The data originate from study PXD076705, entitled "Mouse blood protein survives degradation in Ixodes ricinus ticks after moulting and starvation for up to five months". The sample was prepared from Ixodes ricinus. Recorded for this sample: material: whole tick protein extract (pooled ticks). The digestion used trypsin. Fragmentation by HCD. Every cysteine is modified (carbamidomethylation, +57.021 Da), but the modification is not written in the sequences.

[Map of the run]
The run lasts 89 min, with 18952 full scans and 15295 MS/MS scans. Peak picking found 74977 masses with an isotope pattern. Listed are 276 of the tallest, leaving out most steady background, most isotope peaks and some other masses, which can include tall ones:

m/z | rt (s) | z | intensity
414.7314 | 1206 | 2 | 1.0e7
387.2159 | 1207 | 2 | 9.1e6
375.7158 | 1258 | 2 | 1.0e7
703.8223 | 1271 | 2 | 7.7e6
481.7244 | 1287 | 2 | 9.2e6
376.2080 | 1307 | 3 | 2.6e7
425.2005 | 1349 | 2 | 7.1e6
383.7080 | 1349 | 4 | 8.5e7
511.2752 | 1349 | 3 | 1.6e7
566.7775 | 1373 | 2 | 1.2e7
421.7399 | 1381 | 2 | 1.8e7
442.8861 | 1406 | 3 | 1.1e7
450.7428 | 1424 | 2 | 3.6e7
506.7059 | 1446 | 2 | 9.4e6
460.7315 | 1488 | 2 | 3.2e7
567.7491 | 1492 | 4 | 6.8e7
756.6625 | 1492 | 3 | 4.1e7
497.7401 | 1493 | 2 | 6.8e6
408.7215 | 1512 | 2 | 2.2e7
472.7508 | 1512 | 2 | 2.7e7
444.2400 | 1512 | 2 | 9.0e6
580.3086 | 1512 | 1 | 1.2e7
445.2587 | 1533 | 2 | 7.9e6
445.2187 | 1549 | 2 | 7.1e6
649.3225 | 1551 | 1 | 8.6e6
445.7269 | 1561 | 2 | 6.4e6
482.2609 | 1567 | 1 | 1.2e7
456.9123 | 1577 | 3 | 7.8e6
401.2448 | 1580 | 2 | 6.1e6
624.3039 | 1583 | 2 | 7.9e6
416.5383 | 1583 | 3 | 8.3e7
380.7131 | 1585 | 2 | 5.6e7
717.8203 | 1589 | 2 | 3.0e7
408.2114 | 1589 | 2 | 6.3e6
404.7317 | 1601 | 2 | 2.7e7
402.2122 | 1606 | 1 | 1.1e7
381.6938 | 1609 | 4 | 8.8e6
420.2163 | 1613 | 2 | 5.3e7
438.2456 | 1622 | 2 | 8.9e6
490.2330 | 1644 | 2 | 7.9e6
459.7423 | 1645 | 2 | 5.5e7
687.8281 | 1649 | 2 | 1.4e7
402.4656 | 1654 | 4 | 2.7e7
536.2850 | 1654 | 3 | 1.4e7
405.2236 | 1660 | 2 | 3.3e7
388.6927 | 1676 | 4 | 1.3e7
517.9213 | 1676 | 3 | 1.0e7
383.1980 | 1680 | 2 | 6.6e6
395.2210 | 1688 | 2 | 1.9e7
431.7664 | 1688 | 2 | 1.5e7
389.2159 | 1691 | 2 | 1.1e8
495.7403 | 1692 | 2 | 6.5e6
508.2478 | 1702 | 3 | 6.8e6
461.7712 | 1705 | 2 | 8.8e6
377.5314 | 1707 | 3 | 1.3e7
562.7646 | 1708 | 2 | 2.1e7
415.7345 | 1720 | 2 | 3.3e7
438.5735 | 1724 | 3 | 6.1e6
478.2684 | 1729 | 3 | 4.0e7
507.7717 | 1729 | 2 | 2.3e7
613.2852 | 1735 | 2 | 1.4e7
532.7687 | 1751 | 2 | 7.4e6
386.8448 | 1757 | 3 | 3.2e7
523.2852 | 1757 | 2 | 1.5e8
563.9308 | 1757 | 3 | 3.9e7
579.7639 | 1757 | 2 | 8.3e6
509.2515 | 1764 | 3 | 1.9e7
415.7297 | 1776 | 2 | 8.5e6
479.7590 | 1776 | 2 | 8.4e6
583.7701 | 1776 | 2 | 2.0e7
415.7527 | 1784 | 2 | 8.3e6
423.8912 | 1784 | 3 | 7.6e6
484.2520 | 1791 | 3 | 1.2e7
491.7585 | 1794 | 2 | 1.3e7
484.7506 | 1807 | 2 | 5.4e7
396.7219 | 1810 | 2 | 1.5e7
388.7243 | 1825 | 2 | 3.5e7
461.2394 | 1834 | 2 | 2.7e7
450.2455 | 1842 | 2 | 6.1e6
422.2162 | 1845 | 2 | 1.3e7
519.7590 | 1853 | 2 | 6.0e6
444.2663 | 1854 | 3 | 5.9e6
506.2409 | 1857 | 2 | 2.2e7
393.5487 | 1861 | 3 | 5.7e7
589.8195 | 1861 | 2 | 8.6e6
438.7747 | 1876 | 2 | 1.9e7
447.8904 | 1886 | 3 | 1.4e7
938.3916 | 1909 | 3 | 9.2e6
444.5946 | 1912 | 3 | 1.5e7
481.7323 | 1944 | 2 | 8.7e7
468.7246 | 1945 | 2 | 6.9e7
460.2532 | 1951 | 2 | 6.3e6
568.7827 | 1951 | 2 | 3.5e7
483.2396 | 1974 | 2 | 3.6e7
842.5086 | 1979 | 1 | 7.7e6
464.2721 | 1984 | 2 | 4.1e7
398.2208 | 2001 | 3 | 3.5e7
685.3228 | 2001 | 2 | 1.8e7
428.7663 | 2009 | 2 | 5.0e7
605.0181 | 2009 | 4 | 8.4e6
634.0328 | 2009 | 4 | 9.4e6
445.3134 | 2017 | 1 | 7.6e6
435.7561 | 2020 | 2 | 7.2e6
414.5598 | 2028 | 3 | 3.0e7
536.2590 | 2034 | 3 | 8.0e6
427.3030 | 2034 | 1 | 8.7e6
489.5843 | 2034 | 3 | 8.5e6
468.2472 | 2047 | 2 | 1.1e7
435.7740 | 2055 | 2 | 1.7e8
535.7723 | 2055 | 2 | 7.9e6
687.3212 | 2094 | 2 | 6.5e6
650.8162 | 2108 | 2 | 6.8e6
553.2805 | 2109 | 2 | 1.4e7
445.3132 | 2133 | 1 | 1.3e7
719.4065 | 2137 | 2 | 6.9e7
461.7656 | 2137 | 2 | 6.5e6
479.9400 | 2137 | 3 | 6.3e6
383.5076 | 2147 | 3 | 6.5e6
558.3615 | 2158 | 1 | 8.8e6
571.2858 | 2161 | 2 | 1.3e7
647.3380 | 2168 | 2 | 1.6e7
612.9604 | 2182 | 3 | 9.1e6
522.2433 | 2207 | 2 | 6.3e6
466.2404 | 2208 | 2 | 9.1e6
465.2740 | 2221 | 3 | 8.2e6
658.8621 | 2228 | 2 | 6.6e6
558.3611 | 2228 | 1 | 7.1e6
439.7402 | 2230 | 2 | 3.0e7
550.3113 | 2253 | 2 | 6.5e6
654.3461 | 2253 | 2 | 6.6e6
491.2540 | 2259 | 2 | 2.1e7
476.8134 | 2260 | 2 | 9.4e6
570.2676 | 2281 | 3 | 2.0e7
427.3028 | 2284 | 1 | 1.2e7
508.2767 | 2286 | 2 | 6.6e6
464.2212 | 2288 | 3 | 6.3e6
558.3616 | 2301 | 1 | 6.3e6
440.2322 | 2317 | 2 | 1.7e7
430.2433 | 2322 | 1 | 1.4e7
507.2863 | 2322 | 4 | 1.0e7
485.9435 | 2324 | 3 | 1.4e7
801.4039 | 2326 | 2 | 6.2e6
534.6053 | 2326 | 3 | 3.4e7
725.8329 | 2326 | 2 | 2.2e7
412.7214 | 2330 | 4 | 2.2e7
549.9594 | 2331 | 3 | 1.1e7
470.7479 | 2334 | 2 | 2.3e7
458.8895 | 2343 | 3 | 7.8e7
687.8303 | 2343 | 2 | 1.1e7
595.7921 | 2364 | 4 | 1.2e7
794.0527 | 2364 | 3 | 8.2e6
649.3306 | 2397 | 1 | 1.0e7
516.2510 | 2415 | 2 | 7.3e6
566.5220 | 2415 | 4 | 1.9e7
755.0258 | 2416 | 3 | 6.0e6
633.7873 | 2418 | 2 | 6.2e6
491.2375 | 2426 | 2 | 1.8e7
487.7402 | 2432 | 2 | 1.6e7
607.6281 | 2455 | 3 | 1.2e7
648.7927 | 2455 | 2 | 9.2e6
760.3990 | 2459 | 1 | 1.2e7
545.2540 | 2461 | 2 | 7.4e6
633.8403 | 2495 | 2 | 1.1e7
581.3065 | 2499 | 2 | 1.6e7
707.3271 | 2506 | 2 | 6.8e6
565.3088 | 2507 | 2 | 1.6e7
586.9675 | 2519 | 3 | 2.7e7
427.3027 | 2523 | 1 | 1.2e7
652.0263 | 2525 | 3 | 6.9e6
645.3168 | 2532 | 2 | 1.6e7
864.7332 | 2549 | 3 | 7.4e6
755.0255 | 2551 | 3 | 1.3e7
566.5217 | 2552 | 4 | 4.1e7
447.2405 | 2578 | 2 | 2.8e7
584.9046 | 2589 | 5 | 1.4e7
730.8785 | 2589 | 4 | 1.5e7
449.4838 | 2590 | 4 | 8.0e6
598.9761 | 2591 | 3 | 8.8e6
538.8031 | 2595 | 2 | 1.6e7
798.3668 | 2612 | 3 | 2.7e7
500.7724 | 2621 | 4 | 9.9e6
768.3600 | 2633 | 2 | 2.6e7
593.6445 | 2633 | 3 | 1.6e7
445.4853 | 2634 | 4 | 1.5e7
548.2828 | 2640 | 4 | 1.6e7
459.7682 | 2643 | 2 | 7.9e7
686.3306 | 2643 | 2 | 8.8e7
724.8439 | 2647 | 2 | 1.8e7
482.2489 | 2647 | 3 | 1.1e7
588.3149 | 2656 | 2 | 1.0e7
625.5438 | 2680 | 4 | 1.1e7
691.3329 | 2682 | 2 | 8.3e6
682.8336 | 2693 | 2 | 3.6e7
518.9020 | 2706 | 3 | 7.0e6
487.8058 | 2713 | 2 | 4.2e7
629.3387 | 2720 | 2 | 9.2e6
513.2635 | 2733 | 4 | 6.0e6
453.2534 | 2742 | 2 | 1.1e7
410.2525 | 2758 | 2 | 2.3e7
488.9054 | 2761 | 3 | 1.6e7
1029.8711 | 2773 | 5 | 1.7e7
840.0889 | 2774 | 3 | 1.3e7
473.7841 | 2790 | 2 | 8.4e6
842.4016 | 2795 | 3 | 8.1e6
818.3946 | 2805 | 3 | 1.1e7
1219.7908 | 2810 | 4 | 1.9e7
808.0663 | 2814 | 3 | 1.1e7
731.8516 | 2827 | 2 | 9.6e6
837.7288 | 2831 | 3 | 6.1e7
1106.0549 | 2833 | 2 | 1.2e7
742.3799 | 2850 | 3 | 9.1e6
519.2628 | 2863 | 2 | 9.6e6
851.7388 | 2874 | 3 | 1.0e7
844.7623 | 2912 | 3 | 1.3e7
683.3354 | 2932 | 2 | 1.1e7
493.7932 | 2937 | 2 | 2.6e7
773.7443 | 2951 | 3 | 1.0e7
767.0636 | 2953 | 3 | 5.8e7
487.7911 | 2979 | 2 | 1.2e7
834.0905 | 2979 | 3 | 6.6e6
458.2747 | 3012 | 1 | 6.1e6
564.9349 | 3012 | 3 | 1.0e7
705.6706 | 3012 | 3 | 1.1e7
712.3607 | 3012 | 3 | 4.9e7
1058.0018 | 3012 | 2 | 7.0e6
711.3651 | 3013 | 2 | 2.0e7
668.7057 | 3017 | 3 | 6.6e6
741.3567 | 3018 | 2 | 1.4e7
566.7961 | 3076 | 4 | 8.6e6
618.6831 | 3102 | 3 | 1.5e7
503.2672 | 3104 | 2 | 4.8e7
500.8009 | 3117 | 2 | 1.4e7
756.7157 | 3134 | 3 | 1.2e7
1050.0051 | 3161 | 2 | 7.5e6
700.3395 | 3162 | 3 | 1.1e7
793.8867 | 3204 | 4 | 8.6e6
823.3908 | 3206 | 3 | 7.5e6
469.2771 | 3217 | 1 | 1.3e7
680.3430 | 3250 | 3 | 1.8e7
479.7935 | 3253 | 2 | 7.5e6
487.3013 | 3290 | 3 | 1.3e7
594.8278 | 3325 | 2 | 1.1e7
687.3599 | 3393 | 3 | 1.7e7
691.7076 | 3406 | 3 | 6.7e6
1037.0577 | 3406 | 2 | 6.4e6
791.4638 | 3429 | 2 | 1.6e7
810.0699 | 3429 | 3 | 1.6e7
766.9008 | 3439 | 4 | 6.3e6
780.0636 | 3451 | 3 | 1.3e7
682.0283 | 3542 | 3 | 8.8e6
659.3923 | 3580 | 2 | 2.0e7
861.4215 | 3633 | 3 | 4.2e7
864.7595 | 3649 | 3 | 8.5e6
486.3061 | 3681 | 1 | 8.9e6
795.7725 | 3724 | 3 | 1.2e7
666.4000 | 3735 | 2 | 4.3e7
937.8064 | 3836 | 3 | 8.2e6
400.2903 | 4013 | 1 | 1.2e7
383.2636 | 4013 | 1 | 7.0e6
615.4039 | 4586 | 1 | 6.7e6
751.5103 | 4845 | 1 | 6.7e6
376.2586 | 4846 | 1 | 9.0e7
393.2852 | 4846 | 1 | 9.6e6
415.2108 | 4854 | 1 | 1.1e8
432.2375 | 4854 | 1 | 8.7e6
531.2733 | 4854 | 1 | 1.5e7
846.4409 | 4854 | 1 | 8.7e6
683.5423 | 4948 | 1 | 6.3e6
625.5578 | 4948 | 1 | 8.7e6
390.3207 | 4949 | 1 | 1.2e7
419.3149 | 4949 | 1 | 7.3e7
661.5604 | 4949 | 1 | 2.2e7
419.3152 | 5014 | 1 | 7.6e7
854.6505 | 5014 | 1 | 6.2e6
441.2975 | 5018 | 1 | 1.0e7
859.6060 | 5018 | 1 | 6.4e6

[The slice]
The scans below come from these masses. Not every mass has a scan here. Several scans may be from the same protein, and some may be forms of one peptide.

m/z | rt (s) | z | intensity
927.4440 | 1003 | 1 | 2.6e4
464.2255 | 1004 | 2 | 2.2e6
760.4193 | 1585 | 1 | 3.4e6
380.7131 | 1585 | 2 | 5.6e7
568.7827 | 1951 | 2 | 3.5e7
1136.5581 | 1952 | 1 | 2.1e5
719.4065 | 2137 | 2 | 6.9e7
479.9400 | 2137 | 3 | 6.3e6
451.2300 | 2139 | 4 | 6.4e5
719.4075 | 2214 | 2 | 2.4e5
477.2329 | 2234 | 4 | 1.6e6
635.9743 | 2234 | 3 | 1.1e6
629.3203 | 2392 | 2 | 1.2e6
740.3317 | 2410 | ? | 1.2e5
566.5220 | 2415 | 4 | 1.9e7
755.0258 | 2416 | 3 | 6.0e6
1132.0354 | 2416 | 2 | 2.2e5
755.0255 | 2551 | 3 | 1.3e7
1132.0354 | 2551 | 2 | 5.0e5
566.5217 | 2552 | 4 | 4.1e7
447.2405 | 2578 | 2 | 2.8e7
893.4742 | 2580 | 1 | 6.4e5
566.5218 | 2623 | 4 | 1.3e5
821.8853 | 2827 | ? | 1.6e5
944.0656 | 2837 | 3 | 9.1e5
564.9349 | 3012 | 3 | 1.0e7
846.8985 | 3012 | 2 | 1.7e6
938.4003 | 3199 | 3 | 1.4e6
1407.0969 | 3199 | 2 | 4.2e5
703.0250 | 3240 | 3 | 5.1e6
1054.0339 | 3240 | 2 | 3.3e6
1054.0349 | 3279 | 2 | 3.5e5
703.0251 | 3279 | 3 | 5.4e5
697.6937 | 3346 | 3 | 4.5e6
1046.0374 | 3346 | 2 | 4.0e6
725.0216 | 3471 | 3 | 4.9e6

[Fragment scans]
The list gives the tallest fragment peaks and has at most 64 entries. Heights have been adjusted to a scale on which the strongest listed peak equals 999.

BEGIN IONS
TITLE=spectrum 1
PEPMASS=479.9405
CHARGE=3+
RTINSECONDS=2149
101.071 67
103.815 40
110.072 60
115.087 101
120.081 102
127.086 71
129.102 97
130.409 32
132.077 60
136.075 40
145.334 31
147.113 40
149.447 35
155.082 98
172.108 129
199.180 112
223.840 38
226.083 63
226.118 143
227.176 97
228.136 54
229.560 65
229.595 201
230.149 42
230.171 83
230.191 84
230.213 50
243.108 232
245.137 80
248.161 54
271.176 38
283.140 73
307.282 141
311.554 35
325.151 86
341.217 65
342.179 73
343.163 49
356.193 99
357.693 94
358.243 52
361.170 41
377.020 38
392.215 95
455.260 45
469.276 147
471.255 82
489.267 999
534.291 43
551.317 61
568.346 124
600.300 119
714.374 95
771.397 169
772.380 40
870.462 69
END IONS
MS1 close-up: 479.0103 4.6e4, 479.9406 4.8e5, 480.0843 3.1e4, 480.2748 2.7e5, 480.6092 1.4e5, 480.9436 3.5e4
Labelled peaks: y_1 +K = 147.113 | y_2 +T = 248.161 | y_4 +GS = 392.215 | y_5 +P = 489.267 | y_5++ = 245.137 | y_7 +PQ = 714.374 | y_7++ = 357.693 | y_8 +G = 771.397 | y_9 +V = 870.462 | b_2 +LL = 227.176 | b_3 +N = 341.217 | b_4 +Q = 469.276 | b_5 +V = 568.346 | y_1-H2O = 129.102 | y_2-H2O = 230.149 | y_5-H2O = 471.255 | y_6-NH3 = 600.300 | b_5-NH3 = 551.317 | a_2 = 199.180 | int GP-CO = 127.086 | int GP = 155.082 | int PQ = 226.118 | int LN = 228.136 | int NQ = 243.108 | int GPQ = 283.140 | int NQV = 342.179 | int PGST = 343.163 | int LNQ = 356.193 | int LNQV = 455.260 | Imm-Q = 101.071
Candidates, best first: {"LLNQVVGPQPGSTK": "secure, 99%"}

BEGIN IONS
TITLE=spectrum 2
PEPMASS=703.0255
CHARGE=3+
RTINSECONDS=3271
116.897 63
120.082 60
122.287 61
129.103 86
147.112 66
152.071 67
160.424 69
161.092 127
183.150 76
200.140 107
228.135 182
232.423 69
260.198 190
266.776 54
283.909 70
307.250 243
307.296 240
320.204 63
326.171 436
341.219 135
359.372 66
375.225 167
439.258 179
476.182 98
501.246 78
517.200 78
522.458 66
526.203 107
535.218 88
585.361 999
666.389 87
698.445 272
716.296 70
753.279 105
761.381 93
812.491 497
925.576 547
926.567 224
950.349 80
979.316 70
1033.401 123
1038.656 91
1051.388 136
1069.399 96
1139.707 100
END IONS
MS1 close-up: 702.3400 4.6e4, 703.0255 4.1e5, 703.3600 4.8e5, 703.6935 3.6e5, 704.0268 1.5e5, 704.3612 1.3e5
Labelled peaks: y_1 +K = 147.112 | y_2 +L = 260.198 | y_3 +D = 375.225 | y_5 +PI = 585.361 | y_6 +L = 698.445 | y_7 +N = 812.491 | y_8 +I = 925.576 | y_9 +I = 1038.656 | y_10 +T = 1139.707 | b_8 = 753.279 | b_11 +SQT = 1069.399 | y_1-H2O = 129.103 | b_5-H2O = 476.182 | b_10-H2O = 950.349 | b_11-H2O = 1051.388 | a_2 = 161.092 | int IN-CO = 200.140 | int IN = 228.135 | int PID = 326.171 | int IIN = 341.219 | int LPID = 439.258
Candidates, best first: {"TSM[Oxidation]GTGSDSQTIINLPIDLK": "secure, 99%"}

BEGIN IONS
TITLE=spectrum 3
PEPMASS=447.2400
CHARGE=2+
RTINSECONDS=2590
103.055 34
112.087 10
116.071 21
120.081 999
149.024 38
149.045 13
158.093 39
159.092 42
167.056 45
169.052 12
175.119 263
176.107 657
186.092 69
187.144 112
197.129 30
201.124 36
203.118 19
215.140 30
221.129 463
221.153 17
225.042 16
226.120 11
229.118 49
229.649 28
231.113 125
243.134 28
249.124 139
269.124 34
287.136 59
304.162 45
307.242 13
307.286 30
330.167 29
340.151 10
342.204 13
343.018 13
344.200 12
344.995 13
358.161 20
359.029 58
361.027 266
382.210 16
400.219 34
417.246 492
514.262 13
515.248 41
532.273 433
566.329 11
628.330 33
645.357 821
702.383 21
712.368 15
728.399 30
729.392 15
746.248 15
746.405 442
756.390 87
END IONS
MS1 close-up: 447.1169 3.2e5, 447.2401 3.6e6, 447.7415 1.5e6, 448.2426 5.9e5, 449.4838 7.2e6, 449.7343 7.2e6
Labelled peaks: y_1 +R = 175.119 | y_2 +E = 304.162 | y_3 +L = 417.246 | y_4 +D = 532.273 | y_5 +L = 645.357 | y_6 +T = 746.405 | b_2 +FT = 249.124 | y_1-NH3 = 158.093 | y_2-NH3 = 287.136 | y_3-NH3 = 400.219 | y_4-H2O = 514.262 | y_4-NH3 = 515.248 | y_5-NH3 = 628.330 | y_6-H2O = 728.399 | b_2-H2O = 231.113 | b_3-H2O = 344.200 | a_2 = 221.129 | int TL-CO = 187.144 | int TL-H2O = 197.129 | int LD-CO = 201.124 | int TL = 215.140 | int LD = 229.118 | int LE = 243.134 | int TLD = 330.167 | int DLE-H2O = 340.151 | int LDL = 342.204 | int DLE = 358.161 | Imm-R-NH3 = 112.087 | Imm-F = 120.081
Candidates, best first: {"FTLDLER": "secure, 99%"}

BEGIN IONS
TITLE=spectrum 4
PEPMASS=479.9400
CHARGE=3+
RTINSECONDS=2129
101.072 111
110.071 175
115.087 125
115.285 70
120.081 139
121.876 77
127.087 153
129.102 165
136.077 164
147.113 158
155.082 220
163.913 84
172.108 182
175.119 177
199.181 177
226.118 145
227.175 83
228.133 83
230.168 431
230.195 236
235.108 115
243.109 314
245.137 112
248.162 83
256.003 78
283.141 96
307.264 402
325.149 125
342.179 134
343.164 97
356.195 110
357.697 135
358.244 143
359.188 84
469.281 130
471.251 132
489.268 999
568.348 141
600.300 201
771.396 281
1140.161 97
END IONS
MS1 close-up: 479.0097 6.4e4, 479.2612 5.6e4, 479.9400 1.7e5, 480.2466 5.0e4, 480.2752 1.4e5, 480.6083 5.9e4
Same precursor as scan 1 and at about the same time. The peaks in common include scan 1's b_4, b_5, y_1, y_2, y_5, y_5++, y_7++ and y_8.
Labelled peaks: y_1 +K = 147.113 | y_2 +T = 248.162 | y_5 +PGS = 489.268 | y_5++ = 245.137 | y_7++ +PQ = 357.697 | y_8 +G = 771.396 | b_2 +LL = 227.175 | b_4 +NQ = 469.281 | b_5 +V = 568.348 | y_1-H2O = 129.102 | y_5-H2O = 471.251 | y_6-NH3 = 600.300 | a_2 = 199.181 | int GPQ = 283.141 | int NQV = 342.179 | int PGST = 343.164 | int LNQ = 356.195 | Imm-Q = 101.072
Candidates, best first: {"LLNQVVGPQPGSTK": "secure, 99%"}

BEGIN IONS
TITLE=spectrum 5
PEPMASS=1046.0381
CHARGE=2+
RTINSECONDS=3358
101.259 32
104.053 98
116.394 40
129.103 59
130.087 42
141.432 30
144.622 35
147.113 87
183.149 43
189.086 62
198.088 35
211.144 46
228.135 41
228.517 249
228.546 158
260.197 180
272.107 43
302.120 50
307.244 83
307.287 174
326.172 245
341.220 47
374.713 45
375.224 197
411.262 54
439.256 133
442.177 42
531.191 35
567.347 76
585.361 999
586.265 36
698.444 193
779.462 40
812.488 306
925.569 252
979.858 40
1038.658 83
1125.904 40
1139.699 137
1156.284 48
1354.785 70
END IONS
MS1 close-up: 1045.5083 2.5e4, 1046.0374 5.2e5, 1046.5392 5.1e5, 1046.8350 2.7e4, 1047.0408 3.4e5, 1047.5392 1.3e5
Relative to scan 2, the neutral mass is about 15.99 Da lighter. Shared peaks include scan 2's y_2, y_3, y_5, y_6, y_7, y_8, y_9 and y_10.
Labelled peaks: y_1 +K = 147.113 | y_2 +L = 260.197 | y_3 +D = 375.224 | y_5 +PI = 585.361 | y_6 +L = 698.444 | y_7 +N = 812.488 | y_8 +I = 925.569 | y_9 +I = 1038.658 | y_10 +T = 1139.699 | y_12 +SQ = 1354.785 | b_2 +TS = 189.086 | y_1-H2O = 129.103 | y_1-NH3 = 130.087 | y_5-H2O = 567.347 | b_3-H2O = 302.120 | int LP-CO = 183.149 | int LP = 211.144 | int IN = 228.135 | int PID = 326.172 | int IIN = 341.220 | int LPID = 439.256 | Imm-M = 104.053
Candidates, best first: {"TSMGTGSDSQTIINLPIDLK": "secure, 99%"}

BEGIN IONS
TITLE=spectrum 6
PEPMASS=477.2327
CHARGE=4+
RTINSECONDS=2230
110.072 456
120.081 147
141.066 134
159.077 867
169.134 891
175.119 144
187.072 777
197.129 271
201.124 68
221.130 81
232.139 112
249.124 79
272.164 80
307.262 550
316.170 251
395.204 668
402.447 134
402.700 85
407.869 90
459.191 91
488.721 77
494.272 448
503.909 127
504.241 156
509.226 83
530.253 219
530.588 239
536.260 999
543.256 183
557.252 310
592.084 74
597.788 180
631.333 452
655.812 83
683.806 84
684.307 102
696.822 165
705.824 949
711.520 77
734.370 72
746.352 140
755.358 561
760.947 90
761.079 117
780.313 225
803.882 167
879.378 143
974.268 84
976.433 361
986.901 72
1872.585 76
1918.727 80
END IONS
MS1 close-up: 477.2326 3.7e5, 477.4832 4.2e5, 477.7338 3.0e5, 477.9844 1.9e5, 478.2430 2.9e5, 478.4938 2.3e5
Labelled peaks: y_1 +R = 175.119 | y_2 +G = 232.139 | y_3 +Y = 395.204 | y_4 +V = 494.272 | y_5 +H = 631.333 | y_5++ = 316.170 | y_6 +D = 746.352 | y_12++ = 755.358 | y_12+++ = 503.909 | y_13++ +P = 803.882 | y_13+++ = 536.260 | y_13++++ = 402.447 | b_2 +DA = 187.072 | a_2 = 159.077 | a_3 = 272.164 | Imm-H = 110.072 | y_13++++ 13C = 402.700 | y_12+++ 13C = 504.241
Candidates, best first: {"DALPITDRDYDHVYGR": "secure, 99%"}

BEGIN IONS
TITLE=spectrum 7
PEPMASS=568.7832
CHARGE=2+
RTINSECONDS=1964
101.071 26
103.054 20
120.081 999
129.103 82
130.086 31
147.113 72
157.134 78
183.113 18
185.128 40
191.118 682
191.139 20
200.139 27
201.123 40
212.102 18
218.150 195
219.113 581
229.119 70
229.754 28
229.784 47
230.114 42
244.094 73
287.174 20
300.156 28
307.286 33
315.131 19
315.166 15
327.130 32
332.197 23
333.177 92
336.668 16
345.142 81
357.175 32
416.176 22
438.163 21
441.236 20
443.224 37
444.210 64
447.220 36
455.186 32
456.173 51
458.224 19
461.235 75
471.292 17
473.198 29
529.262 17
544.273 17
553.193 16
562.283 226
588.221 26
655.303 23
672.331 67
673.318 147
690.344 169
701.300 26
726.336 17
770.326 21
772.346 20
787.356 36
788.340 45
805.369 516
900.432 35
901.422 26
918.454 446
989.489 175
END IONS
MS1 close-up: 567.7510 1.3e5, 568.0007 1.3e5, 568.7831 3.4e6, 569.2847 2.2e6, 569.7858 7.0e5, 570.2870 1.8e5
Labelled peaks: y_1 +K = 147.113 | y_2 +A = 218.150 | y_3 +D = 333.177 | y_4 +Q = 461.235 | y_5 +T = 562.283 | y_6 +Q = 690.344 | y_7 +D = 805.369 | y_8 +L = 918.454 | y_9 +A = 989.489 | b_2 +FA = 219.113 | b_3 +L = 332.197 | b_4 +D = 447.220 | y_1-H2O = 129.103 | y_1-NH3 = 130.086 | y_2-H2O = 200.139 | y_2-NH3 = 201.123 | y_3-H2O = 315.166 | y_4-H2O = 443.224 | y_4-NH3 = 444.210 | y_5-H2O = 544.273 | y_6-H2O = 672.331 | y_6-NH3 = 673.318 | y_6-H2O++ = 336.668 | y_7-NH3 = 788.340 | b_7-NH3 = 787.356 | a_2 = 191.118 | int AL-CO = 157.134 | int AL = 185.128 | int QT-H2O = 212.102 | int LD = 229.119 | int QT = 230.114 | int DQ = 244.094 | int ALD = 300.156 | int QDA = 315.131 | int DQT-H2O = 327.130 | int DQT = 345.142 | int LDQ = 357.175 | int TQDA = 416.176 | int LDQT = 458.224 | int DQTQ = 473.198 | Imm-Q = 101.071 | Imm-F = 120.081
Candidates, best first: {"FALDQTQDAK": "secure, 99%"}

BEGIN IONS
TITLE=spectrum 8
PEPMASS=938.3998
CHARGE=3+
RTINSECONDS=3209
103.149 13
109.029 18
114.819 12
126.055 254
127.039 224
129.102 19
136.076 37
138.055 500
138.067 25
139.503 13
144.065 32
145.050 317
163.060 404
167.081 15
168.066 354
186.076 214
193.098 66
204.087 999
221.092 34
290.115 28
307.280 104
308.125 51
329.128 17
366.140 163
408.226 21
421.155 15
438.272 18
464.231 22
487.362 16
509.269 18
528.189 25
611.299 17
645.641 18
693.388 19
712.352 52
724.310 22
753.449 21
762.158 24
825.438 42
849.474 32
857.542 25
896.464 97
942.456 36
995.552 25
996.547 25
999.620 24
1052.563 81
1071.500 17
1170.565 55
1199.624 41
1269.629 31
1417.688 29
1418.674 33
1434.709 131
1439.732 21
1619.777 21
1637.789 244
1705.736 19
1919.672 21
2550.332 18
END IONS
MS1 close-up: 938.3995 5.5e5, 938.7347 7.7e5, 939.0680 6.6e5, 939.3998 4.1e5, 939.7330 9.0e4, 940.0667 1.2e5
Labelled peaks: y_3 +FNK = 408.226 | y_4 +T = 509.269 | y_6 +AL = 693.388 | y_8 +GV = 849.474 | y_9 +F = 996.547 | b_2 +GY = 221.092 | b_3 +S = 308.125 | y_1-H2O = 129.102 | b_3-H2O = 290.115 | b_4-H2O = 421.155 | b_7-H2O = 724.310 | a_2 = 193.098 | HexNAc fragment oxonium = 138.055 | HexNAc fragment oxonium = 144.065 | HexNAc-2H2O oxonium = 168.066 | HexNAc-H2O oxonium = 186.076 | HexNAc oxonium = 204.087 | HexHexNAc oxonium = 366.140 | Hex2HexNAc oxonium = 528.189 | Y0 = 1434.709 | Y1 = 1637.789 | Imm-Y = 136.076
Candidates, best first: {"GYSMFGVALTFN[Glycan:HexNAc2Hex6]K": "probable, 90%"}

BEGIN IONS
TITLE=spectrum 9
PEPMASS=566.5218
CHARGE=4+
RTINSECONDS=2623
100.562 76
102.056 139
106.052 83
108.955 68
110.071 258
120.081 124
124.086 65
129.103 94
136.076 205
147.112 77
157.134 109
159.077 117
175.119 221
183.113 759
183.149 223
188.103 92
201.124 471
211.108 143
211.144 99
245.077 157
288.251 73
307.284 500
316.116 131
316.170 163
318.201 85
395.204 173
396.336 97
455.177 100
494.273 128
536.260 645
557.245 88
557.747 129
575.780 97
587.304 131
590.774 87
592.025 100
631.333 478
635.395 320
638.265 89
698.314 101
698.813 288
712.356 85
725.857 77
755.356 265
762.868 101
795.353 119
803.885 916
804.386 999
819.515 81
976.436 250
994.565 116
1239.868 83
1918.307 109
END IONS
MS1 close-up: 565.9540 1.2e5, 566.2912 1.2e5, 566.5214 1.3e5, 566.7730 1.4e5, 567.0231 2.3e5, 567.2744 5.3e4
Against scan 6, this peptide measures about 357.16 Da heavier. Shared peaks include that scan's y_1, y_3, y_4, y_5, y_5++, y_12++, y_13++ and y_13+++.
Labelled peaks: y_1 +R = 175.119 | y_3 +YG = 395.204 | y_4 +V = 494.273 | y_5 +H = 631.333 | y_5++ = 316.170 | y_9++ = 590.774 | y_11++ +TD = 698.813 | y_12++ +I = 755.356 | y_13++ +P = 803.885 | y_13+++ = 536.260 | b_2-H2O = 211.108 | b_4-H2O = 455.177 | a_1 = 102.056 | a_2 = 201.124 | int LP-CO = 183.149 | int LP = 211.144 | int ED = 245.077 | int EDA = 316.116 | Imm-H = 110.071 | Imm-Y = 136.076 | y_13++ 13C = 804.386
Candidates, best first: {"EVEDALPITDRDYDHVYGR": "probable, 90%"}

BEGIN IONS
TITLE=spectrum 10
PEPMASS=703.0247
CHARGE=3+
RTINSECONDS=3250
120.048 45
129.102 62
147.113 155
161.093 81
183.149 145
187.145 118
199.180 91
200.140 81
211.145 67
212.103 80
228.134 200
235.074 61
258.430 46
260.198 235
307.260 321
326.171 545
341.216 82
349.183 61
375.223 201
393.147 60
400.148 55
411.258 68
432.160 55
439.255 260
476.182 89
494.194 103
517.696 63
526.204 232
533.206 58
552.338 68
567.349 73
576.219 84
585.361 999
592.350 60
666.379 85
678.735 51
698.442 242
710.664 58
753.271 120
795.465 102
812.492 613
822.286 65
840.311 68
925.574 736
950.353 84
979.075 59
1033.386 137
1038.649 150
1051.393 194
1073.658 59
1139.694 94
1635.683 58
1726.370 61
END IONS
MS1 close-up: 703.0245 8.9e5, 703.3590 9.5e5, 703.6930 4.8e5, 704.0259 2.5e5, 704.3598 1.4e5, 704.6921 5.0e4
The same precursor as scan 2 and at about the same time. The peaks in common include that scan's y_2, y_3, y_5, y_6, y_7, y_8, y_9 and y_10.
Labelled peaks: y_1 +K = 147.113 | y_2 +L = 260.198 | y_3 +D = 375.223 | y_5 +PI = 585.361 | y_6 +L = 698.442 | y_7 +N = 812.492 | y_8 +I = 925.574 | y_9 +I = 1038.649 | y_10 +T = 1139.694 | b_4 = 393.147 | b_5 +T = 494.194 | b_8 +GSD = 753.271 | b_9 +S = 840.311 | y_1-H2O = 129.102 | y_5-H2O = 567.349 | y_6-NH3++ = 341.216 | y_7-NH3 = 795.465 | b_5-H2O = 476.182 | b_6-H2O = 533.206 | b_9-H2O = 822.286 | b_10-H2O = 950.353 | b_11-H2O = 1051.393 | a_2 = 161.093 | int LP-CO = 183.149 | int IN-CO = 200.140 | int LP = 211.145 | int IN = 228.134 | int SM[Oxidation] = 235.074 | int PID = 326.171 | int LPID = 439.255
Candidates, best first: {"TSM[Oxidation]GTGSDSQTIINLPIDLK": "secure, 99%"}

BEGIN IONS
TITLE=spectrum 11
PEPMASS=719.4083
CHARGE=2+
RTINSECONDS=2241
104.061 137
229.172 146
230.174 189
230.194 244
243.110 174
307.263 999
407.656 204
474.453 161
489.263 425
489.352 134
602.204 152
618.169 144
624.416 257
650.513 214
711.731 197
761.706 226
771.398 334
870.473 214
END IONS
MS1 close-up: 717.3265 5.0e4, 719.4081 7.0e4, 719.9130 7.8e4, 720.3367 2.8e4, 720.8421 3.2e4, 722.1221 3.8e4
Same neutral mass as scan 1, at another charge, but 2 min later. Shared peaks include scan 1's y_5, y_8 and y_9.
Labelled peaks: y_5 = 489.263 | y_8 +GPQ = 771.398 | y_9 +V = 870.473
Candidates, best first: {"LLNQVVGPQPGSTK": "uncertain, 60%"}

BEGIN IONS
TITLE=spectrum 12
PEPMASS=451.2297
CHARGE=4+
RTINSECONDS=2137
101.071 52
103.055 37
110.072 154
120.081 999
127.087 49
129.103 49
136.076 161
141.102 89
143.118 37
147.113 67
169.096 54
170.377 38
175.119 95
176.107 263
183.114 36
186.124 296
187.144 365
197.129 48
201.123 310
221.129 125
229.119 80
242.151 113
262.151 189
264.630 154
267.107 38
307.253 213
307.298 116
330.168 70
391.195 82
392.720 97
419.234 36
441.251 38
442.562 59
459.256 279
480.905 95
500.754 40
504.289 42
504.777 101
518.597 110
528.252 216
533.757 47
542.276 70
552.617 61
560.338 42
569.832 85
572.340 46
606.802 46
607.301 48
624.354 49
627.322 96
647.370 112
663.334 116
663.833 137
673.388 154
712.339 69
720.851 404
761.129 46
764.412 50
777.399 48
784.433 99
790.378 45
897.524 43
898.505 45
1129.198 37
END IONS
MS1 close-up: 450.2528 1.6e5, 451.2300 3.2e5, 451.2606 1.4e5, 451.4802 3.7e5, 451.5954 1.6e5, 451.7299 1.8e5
Labelled peaks: y_1 +R = 175.119 | y_2 +S = 262.151 | y_3 +E = 391.195 | y_4 +H = 528.252 | y_4++ = 264.630 | y_5 +V = 627.322 | y_6 +Y = 790.378 | y_8++ +RH = 542.276 | y_9++ +E = 606.802 | y_10++ +L = 663.334 | y_10+++ = 442.562 | y_11++ +D = 720.851 | y_11+++ = 480.905 | y_12++ +L = 777.399 | y_12+++ = 518.597 | y_8-NH3++ = 533.757 | y_11-NH3++ = 712.339 | a_2 = 221.129 | int LD-CO = 201.123 | int LD = 229.119 | int HE = 267.107 | int TLD = 330.168 | Imm-H = 110.072 | Imm-F = 120.081 | Imm-Y = 136.076 | y_9++ 13C = 607.301 | y_10++ 13C = 663.833
Candidates, best first: {"FTLDLERHYVHESR": "secure, 99%"}

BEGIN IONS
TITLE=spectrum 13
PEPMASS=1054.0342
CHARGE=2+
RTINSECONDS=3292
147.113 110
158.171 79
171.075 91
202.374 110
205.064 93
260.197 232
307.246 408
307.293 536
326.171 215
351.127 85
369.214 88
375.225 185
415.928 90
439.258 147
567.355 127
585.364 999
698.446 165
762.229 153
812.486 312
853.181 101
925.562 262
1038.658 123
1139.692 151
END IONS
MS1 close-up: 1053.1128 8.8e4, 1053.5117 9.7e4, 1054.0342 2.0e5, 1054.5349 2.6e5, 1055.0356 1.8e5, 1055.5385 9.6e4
Same neutral mass as scan 2, in a different charge state and at about the same time. The peaks in common include that scan's y_2, y_3, y_5, y_6, y_7, y_8, y_9 and y_10.
Labelled peaks: y_1 +K = 147.113 | y_2 +L = 260.197 | y_3 +D = 375.225 | y_5 +PI = 585.364 | y_6 +L = 698.446 | y_7 +N = 812.486 | y_8 +I = 925.562 | y_9 +I = 1038.658 | y_10 +T = 1139.692 | y_5-H2O = 567.355 | b_2-H2O = 171.075 | int M[Oxidation]G = 205.064 | int PID = 326.171 | int LPID = 439.258
Candidates, best first: {"TSM[Oxidation]GTGSDSQTIINLPIDLK": "probable, 90%"}

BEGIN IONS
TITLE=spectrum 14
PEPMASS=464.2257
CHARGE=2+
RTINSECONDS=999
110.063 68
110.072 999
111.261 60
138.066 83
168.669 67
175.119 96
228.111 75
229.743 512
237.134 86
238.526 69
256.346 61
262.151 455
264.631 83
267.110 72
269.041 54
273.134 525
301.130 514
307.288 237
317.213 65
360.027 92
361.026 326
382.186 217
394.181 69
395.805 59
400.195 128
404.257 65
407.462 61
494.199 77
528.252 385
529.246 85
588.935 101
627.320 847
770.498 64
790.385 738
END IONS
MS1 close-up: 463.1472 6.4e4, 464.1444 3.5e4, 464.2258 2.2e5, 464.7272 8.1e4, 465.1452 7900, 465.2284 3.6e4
Against scan 12, the neutral mass is about 874.45 Da lighter. Shared peaks include that scan's y_1, y_2, y_4, y_4++, y_5 and y_6.
Labelled peaks: y_1 +R = 175.119 | y_2 +S = 262.151 | y_4 +HE = 528.252 | y_4++ = 264.631 | y_5 +V = 627.320 | y_6 +Y = 790.385 | b_2 +HY = 301.130 | b_3 +V = 400.195 | b_3-H2O = 382.186 | a_2 = 273.134 | int VH = 237.134 | int HE = 267.110 | Imm-H = 110.072
Candidates, best first: {"HYVHESR": "probable, 95%"}

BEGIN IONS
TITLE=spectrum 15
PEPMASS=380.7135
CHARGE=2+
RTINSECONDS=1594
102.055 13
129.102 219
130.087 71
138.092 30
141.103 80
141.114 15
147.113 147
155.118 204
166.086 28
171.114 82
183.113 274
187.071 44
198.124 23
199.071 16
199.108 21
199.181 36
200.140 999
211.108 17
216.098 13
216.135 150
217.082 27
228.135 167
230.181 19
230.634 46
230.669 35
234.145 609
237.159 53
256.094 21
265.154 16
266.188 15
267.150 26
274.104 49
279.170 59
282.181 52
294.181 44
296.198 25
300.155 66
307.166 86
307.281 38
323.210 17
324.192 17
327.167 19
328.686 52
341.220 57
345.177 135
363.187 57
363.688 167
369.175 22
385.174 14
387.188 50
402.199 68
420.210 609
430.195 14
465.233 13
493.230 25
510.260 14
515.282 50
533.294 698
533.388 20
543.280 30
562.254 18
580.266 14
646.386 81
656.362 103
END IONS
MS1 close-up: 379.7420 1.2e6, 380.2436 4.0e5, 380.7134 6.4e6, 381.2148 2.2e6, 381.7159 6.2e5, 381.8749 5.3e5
Labelled peaks: y_1 +K = 147.113 | y_2 +S = 234.145 | y_3 +E = 363.187 | y_4 +G = 420.210 | y_5 +L = 533.294 | y_5++ = 267.150 | b_2 +NL = 228.135 | b_3 +L = 341.220 | y_1-H2O = 129.102 | y_1-NH3 = 130.087 | y_2-H2O = 216.135 | y_3-H2O = 345.177 | y_4-H2O = 402.199 | y_5-H2O = 515.282 | b_2-NH3 = 211.108 | b_3-H2O = 323.210 | b_3-NH3 = 324.192 | b_5-NH3 = 510.260 | a_2 = 200.140 | int LG = 171.114 | int GE = 187.071 | int ES-H2O = 199.071 | int ES = 217.082 | int GES-H2O = 256.094 | int GES = 274.104 | int LGE = 300.155 | int LGES = 387.188 | Imm-E = 102.055
Candidates, best first: {"NLLGESK": "secure, 99%"}

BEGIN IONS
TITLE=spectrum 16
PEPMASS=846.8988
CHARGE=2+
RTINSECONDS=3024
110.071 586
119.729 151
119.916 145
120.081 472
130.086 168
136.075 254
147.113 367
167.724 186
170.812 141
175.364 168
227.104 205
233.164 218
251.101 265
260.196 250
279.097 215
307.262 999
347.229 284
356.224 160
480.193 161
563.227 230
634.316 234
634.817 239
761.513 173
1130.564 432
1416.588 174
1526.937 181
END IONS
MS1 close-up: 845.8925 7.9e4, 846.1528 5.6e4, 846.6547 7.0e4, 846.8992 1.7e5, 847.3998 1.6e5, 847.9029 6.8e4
Labelled peaks: y_1 +K = 147.113 | y_2 +L = 260.196 | y_3 +S = 347.229 | y_10 = 1130.564 | y_11++ +H = 634.316 | b_2 +DY = 279.097 | b_4 +FH = 563.227 | y_1-NH3 = 130.086 | a_2 = 251.101 | Imm-H = 110.071 | Imm-F = 120.081 | Imm-Y = 136.075 | y_11++ 13C = 634.817
Candidates, best first: {"DYFHGYSFETVSLK": "probable, 90%"}

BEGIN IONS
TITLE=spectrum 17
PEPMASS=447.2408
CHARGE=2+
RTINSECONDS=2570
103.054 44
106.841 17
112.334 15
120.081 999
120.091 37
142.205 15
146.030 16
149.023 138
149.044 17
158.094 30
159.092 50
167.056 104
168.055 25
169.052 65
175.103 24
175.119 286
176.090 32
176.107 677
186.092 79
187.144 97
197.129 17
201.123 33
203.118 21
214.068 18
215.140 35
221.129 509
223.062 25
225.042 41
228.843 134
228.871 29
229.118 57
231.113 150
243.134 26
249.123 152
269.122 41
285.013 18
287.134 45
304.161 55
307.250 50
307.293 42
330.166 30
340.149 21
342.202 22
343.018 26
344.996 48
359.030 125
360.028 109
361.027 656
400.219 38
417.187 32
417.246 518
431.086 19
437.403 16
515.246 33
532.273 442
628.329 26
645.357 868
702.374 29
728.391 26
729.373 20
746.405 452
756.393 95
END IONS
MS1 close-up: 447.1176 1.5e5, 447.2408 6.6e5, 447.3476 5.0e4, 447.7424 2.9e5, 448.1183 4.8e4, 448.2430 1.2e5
The same precursor as scan 3 and at about the same time. Recurring here: scan 3's b_2, y_1, y_2, y_3, y_4, y_5 and y_6.
Labelled peaks: y_1 +R = 175.119 | y_2 +E = 304.161 | y_3 +L = 417.246 | y_4 +D = 532.273 | y_5 +L = 645.357 | y_6 +T = 746.405 | b_2 +FT = 249.123 | y_1-NH3 = 158.094 | y_2-NH3 = 287.134 | y_3-NH3 = 400.219 | y_4-NH3 = 515.246 | y_5-NH3 = 628.329 | y_6-H2O = 728.391 | y_6-NH3 = 729.373 | b_2-H2O = 231.113 | a_2 = 221.129 | int TL-CO = 187.144 | int TL-H2O = 197.129 | int LD-CO = 201.123 | int TL = 215.140 | int LD = 229.118 | int LE = 243.134 | int TLD = 330.166 | int LDL = 342.202 | Imm-F = 120.081
Candidates, best first: {"FTLDLER": "secure, 99%"}

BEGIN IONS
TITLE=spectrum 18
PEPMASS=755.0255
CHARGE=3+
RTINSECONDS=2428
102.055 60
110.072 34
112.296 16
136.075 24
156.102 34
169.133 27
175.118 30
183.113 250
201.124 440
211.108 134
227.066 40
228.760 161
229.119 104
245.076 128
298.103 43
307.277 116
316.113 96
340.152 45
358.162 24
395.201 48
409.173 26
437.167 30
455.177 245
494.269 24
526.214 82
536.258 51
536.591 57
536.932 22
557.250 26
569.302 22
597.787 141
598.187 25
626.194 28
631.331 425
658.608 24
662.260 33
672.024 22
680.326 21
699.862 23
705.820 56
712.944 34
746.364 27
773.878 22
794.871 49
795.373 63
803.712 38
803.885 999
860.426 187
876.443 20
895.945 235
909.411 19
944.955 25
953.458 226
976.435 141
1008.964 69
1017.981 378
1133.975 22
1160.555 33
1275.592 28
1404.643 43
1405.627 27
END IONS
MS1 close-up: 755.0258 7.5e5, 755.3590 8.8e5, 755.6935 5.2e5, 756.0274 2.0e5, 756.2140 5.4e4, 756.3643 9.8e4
Same neutral mass as scan 9, in a different charge state, but 3 min earlier. Recurring here: that scan's y_1, y_3, y_4, y_5 and y_13++.
Labelled peaks: y_1 +R = 175.118 | y_3 +YG = 395.201 | y_4 +V = 494.269 | y_5 +H = 631.331 | y_6 +D = 746.364 | y_7 +Y = 909.411 | y_13++ = 803.885 | y_14++ +L = 860.426 | y_15++ +A = 895.945 | y_16++ +D = 953.458 | y_17++ +E = 1017.981 | b_2 +EV = 229.119 | b_3 +E = 358.162 | y_13-H2O++ = 794.871 | y_13-NH3++ = 795.373 | y_16-NH3++ = 944.955 | y_17-H2O++ = 1008.964 | b_2-H2O = 211.108 | b_3-H2O = 340.152 | b_4-H2O = 455.177 | b_5-H2O = 526.214 | a_1 = 102.055 | a_2 = 201.124 | int ED-H2O = 227.066 | int ED = 245.076 | int EDA-H2O = 298.103 | int EDA = 316.113 | Imm-H = 110.072 | Imm-Y = 136.075
Candidates, best first: {"EVEDALPITDRDYDHVYGR": "secure, 99%"}

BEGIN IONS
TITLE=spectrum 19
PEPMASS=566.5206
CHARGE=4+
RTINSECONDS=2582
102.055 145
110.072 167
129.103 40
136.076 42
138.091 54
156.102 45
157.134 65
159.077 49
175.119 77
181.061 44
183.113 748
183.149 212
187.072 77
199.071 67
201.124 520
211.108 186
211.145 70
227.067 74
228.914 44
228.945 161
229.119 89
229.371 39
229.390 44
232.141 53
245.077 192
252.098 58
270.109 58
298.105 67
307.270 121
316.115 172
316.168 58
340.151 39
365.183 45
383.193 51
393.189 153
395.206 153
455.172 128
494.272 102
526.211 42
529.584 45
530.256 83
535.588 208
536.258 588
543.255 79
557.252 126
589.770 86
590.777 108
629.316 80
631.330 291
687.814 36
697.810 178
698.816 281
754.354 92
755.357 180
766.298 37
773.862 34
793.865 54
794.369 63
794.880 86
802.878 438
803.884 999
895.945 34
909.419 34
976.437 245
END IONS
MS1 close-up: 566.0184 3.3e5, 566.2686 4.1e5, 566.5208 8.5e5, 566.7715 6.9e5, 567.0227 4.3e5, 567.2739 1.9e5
Same neutral mass as scan 18, at another charge, but 3 min later. The peaks in common include scan 18's b_2, y_1, y_3, y_4, y_5, y_7, y_13++ and y_15++.
Labelled peaks: y_1 +R = 175.119 | y_2 +G = 232.141 | y_3 +Y = 395.206 | y_4 +V = 494.272 | y_5 +H = 631.330 | y_5++ = 316.168 | y_7 +YD = 909.419 | y_9++ +RD = 590.777 | y_11++ +TD = 698.816 | y_12++ +I = 755.357 | y_13++ +P = 803.884 | y_13+++ = 536.258 | y_15++ +AL = 895.945 | b_2 +EV = 229.119 | b_7 = 754.354 | y_13-H2O++ = 794.880 | b_2-H2O = 211.108 | b_3-H2O = 340.151 | b_4-H2O = 455.172 | b_5-H2O = 526.211 | a_1 = 102.055 | a_2 = 201.124 | int DA-CO = 159.077 | int LP-CO = 183.149 | int DA = 187.072 | int LP = 211.145 | int ED-H2O = 227.067 | int ED = 245.077 | int EDA-H2O = 298.105 | int EDA = 316.115 | Imm-H = 110.072 | Imm-Y = 136.076
Candidates, best first: {"EVEDALPITDRDYDHVYGR": "secure, 99%"}

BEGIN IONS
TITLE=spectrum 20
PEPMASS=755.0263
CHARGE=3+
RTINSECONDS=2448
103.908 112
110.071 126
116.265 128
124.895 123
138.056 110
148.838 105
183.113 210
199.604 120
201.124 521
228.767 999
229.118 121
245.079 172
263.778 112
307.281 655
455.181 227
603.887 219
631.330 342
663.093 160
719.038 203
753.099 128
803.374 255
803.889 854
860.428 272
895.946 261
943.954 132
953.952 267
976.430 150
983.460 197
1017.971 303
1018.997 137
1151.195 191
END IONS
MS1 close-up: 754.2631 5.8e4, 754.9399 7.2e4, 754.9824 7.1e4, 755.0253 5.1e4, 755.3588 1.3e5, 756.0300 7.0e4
The same precursor as scan 18 and at about the same time. Recurring here: that scan's b_2, y_5, y_13++, y_14++, y_15++ and y_17++.
Labelled peaks: y_5 = 631.330 | y_13++ = 803.889 | y_14++ +L = 860.428 | y_15++ +A = 895.946 | y_17++ +ED = 1017.971 | b_2 +EV = 229.118 | b_4-H2O = 455.181 | a_2 = 201.124 | Imm-H = 110.071
Candidates, best first: {"EVEDALPITDRDYDHVYGR": "probable, 90%"}

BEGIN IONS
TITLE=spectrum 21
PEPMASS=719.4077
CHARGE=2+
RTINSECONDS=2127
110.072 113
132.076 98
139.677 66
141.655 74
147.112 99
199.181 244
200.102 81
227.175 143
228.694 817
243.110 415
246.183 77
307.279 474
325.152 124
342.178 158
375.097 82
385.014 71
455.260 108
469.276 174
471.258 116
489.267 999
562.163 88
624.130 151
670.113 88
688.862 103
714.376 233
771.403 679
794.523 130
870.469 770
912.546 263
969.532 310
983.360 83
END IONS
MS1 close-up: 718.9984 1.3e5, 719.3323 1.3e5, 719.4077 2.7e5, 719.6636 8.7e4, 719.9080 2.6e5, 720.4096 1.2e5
The same neutral mass as scan 1, at another charge and at about the same time. Shared peaks include scan 1's b_2, b_4, y_1, y_5, y_7, y_8 and y_9.
Labelled peaks: y_1 +K = 147.112 | y_5 = 489.267 | y_7 +PQ = 714.376 | y_8 +G = 771.403 | y_9 +V = 870.469 | y_10 +V = 969.532 | b_2 +LL = 227.175 | b_4 +NQ = 469.276 | y_5-H2O = 471.258 | a_2 = 199.181 | int NQ = 243.110 | int NQV = 342.178 | int LNQV = 455.260
Candidates, best first: {"LLNQVVGPQPGSTK": "secure, 99%"}

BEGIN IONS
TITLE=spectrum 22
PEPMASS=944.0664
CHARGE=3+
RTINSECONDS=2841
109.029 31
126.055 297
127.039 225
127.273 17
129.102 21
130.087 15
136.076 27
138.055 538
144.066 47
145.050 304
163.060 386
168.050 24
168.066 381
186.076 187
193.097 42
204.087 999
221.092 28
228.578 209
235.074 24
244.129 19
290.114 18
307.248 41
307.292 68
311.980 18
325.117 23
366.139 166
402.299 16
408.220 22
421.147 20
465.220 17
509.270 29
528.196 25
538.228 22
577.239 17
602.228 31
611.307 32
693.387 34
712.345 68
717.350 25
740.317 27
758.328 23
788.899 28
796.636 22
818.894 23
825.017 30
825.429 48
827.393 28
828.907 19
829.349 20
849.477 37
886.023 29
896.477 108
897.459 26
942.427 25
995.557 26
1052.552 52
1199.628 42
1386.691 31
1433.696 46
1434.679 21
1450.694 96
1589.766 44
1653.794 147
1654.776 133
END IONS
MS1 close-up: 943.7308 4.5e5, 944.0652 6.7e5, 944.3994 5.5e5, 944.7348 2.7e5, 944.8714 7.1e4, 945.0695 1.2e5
Labelled peaks: y_3 +FNK = 408.220 | y_4 +T = 509.270 | y_6 +AL = 693.387 | y_8 +GV = 849.477 | b_2 +GY = 221.092 | b_5 +SM[Oxidation]F = 602.228 | b_7 +GV = 758.328 | b_8 +A = 829.349 | b_9 +L = 942.427 | y_1-H2O = 129.102 | y_1-NH3 = 130.087 | y_2-NH3 = 244.129 | b_3-H2O = 290.114 | b_5-CH4SO = 538.228 | b_7-H2O = 740.317 | a_2 = 193.097 | HexNAc fragment oxonium = 138.055 | HexNAc fragment oxonium = 144.066 | HexNAc-2H2O oxonium = 168.066 | HexNAc-H2O oxonium = 186.076 | HexNAc oxonium = 204.087 | HexHexNAc oxonium = 366.139 | Hex2HexNAc oxonium = 528.196 | Y1++ = 827.393 | Y0 = 1450.694 | Y1 = 1653.794 | int SM[Oxidation] = 235.074 | Imm-Y = 136.076
Candidates, best first: {"GYSM[Oxidation]FGVALTFN[Glycan:HexNAc2Hex6]K via the M+1 peak": "probable, 90%"}

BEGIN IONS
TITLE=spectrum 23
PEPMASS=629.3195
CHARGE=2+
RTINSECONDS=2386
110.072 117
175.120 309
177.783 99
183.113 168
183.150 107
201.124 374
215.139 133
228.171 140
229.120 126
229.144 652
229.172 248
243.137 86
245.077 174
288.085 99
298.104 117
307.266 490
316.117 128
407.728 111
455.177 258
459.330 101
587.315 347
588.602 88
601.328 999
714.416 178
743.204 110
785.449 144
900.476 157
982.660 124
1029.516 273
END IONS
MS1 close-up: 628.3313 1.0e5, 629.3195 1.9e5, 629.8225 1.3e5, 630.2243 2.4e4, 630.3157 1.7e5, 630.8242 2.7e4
Labelled peaks: y_1 +R = 175.120 | y_5 = 601.328 | y_6 +L = 714.416 | y_7 +A = 785.449 | y_8 +D = 900.476 | y_9 +E = 1029.516 | b_2 +EV = 229.120 | b_4-H2O = 455.177 | a_2 = 201.124 | int IT = 215.139 | int ED = 245.077
Candidates, best first: {"EVEDALPITDR": "secure, 99%"}

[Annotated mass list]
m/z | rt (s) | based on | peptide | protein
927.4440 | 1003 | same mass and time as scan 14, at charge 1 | HYVHESR | Putative vitellogenin-2 (V5GJN1)
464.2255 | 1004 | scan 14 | HYVHESR | Putative vitellogenin-2 (V5GJN1)
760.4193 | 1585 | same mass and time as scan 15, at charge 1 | NLLGESK | Putative vitellogenin-2 (V5GJN1)
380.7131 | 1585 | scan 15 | NLLGESK | Putative vitellogenin-2 (V5GJN1)
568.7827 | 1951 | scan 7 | FALDQTQDAK | Putative vitellogenin-2 (V5GJN1)
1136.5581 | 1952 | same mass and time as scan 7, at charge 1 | FALDQTQDAK | Putative vitellogenin-2 (V5GJN1)
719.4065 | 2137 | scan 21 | LLNQVVGPQPGSTK | Putative vitellogenin-2 (V5GJN1)
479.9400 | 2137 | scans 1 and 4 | LLNQVVGPQPGSTK | Putative vitellogenin-2 (V5GJN1)
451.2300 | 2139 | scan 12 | FTLDLERHYVHESR | Putative vitellogenin-2 (V5GJN1)
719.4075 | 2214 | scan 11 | LLNQVVGPQPGSTK (uncertain) | Putative vitellogenin-2 (V5GJN1), if the peptide is right
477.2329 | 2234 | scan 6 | DALPITDRDYDHVYGR | Putative vitellogenin-2 (V5GJN1)
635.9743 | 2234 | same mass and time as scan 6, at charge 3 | DALPITDRDYDHVYGR | Putative vitellogenin-2 (V5GJN1)
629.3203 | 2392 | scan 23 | EVEDALPITDR | Putative vitellogenin-2 (V5GJN1)
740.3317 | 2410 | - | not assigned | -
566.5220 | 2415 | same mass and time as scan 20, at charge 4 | EVEDALPITDRDYDHVYGR | Putative vitellogenin-2 (V5GJN1)
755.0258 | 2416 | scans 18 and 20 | EVEDALPITDRDYDHVYGR | Putative vitellogenin-2 (V5GJN1)
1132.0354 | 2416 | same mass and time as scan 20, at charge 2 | EVEDALPITDRDYDHVYGR | Putative vitellogenin-2 (V5GJN1)
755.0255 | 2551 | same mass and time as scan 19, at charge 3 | EVEDALPITDRDYDHVYGR | Putative vitellogenin-2 (V5GJN1)
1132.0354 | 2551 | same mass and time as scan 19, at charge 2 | EVEDALPITDRDYDHVYGR | Putative vitellogenin-2 (V5GJN1)
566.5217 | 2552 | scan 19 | EVEDALPITDRDYDHVYGR | Putative vitellogenin-2 (V5GJN1)
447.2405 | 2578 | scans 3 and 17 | FTLDLER | Putative vitellogenin-2 (V5GJN1)
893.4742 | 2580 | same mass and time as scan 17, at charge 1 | FTLDLER | Putative vitellogenin-2 (V5GJN1)
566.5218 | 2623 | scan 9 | EVEDALPITDRDYDHVYGR | Putative vitellogenin-2 (V5GJN1)
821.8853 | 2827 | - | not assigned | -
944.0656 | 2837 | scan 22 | GYSM[Oxidation]FGVALTFN[Glycan:HexNAc2Hex6]K via the M+1 peak | Putative vitellogenin-2 (V5GJN1)
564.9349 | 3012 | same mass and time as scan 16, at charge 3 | DYFHGYSFETVSLK | Putative vitellogenin-2 (V5GJN1)
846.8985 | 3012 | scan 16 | DYFHGYSFETVSLK | Putative vitellogenin-2 (V5GJN1)
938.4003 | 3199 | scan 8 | GYSMFGVALTFN[Glycan:HexNAc2Hex6]K | Putative vitellogenin-2 (V5GJN1)
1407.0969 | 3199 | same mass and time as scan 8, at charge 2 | GYSMFGVALTFN[Glycan:HexNAc2Hex6]K | Putative vitellogenin-2 (V5GJN1)
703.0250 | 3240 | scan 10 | TSM[Oxidation]GTGSDSQTIINLPIDLK | Putative vitellogenin-2 (V5GJN1)
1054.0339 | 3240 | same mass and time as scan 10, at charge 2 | TSM[Oxidation]GTGSDSQTIINLPIDLK | Putative vitellogenin-2 (V5GJN1)
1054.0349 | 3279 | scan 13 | TSM[Oxidation]GTGSDSQTIINLPIDLK | Putative vitellogenin-2 (V5GJN1)
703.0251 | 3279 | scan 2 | TSM[Oxidation]GTGSDSQTIINLPIDLK | Putative vitellogenin-2 (V5GJN1)
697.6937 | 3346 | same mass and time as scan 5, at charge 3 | TSMGTGSDSQTIINLPIDLK | Putative vitellogenin-2 (V5GJN1)
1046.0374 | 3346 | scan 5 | TSMGTGSDSQTIINLPIDLK | Putative vitellogenin-2 (V5GJN1)
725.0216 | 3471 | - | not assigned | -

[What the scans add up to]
- Scans 1, 2, 3, 4, 5, 6, 7, 8, 9, 10, 12, 13, 14, 15, 16, 17, 18, 19, 20, 21, 22 and 23: 12 peptides of Putative vitellogenin-2 (V5GJN1). These scans cover residues 698-711, 720-733, 755-773, 811-817 and 857-913 of its 1537 residues. Scan 11 may belong here too.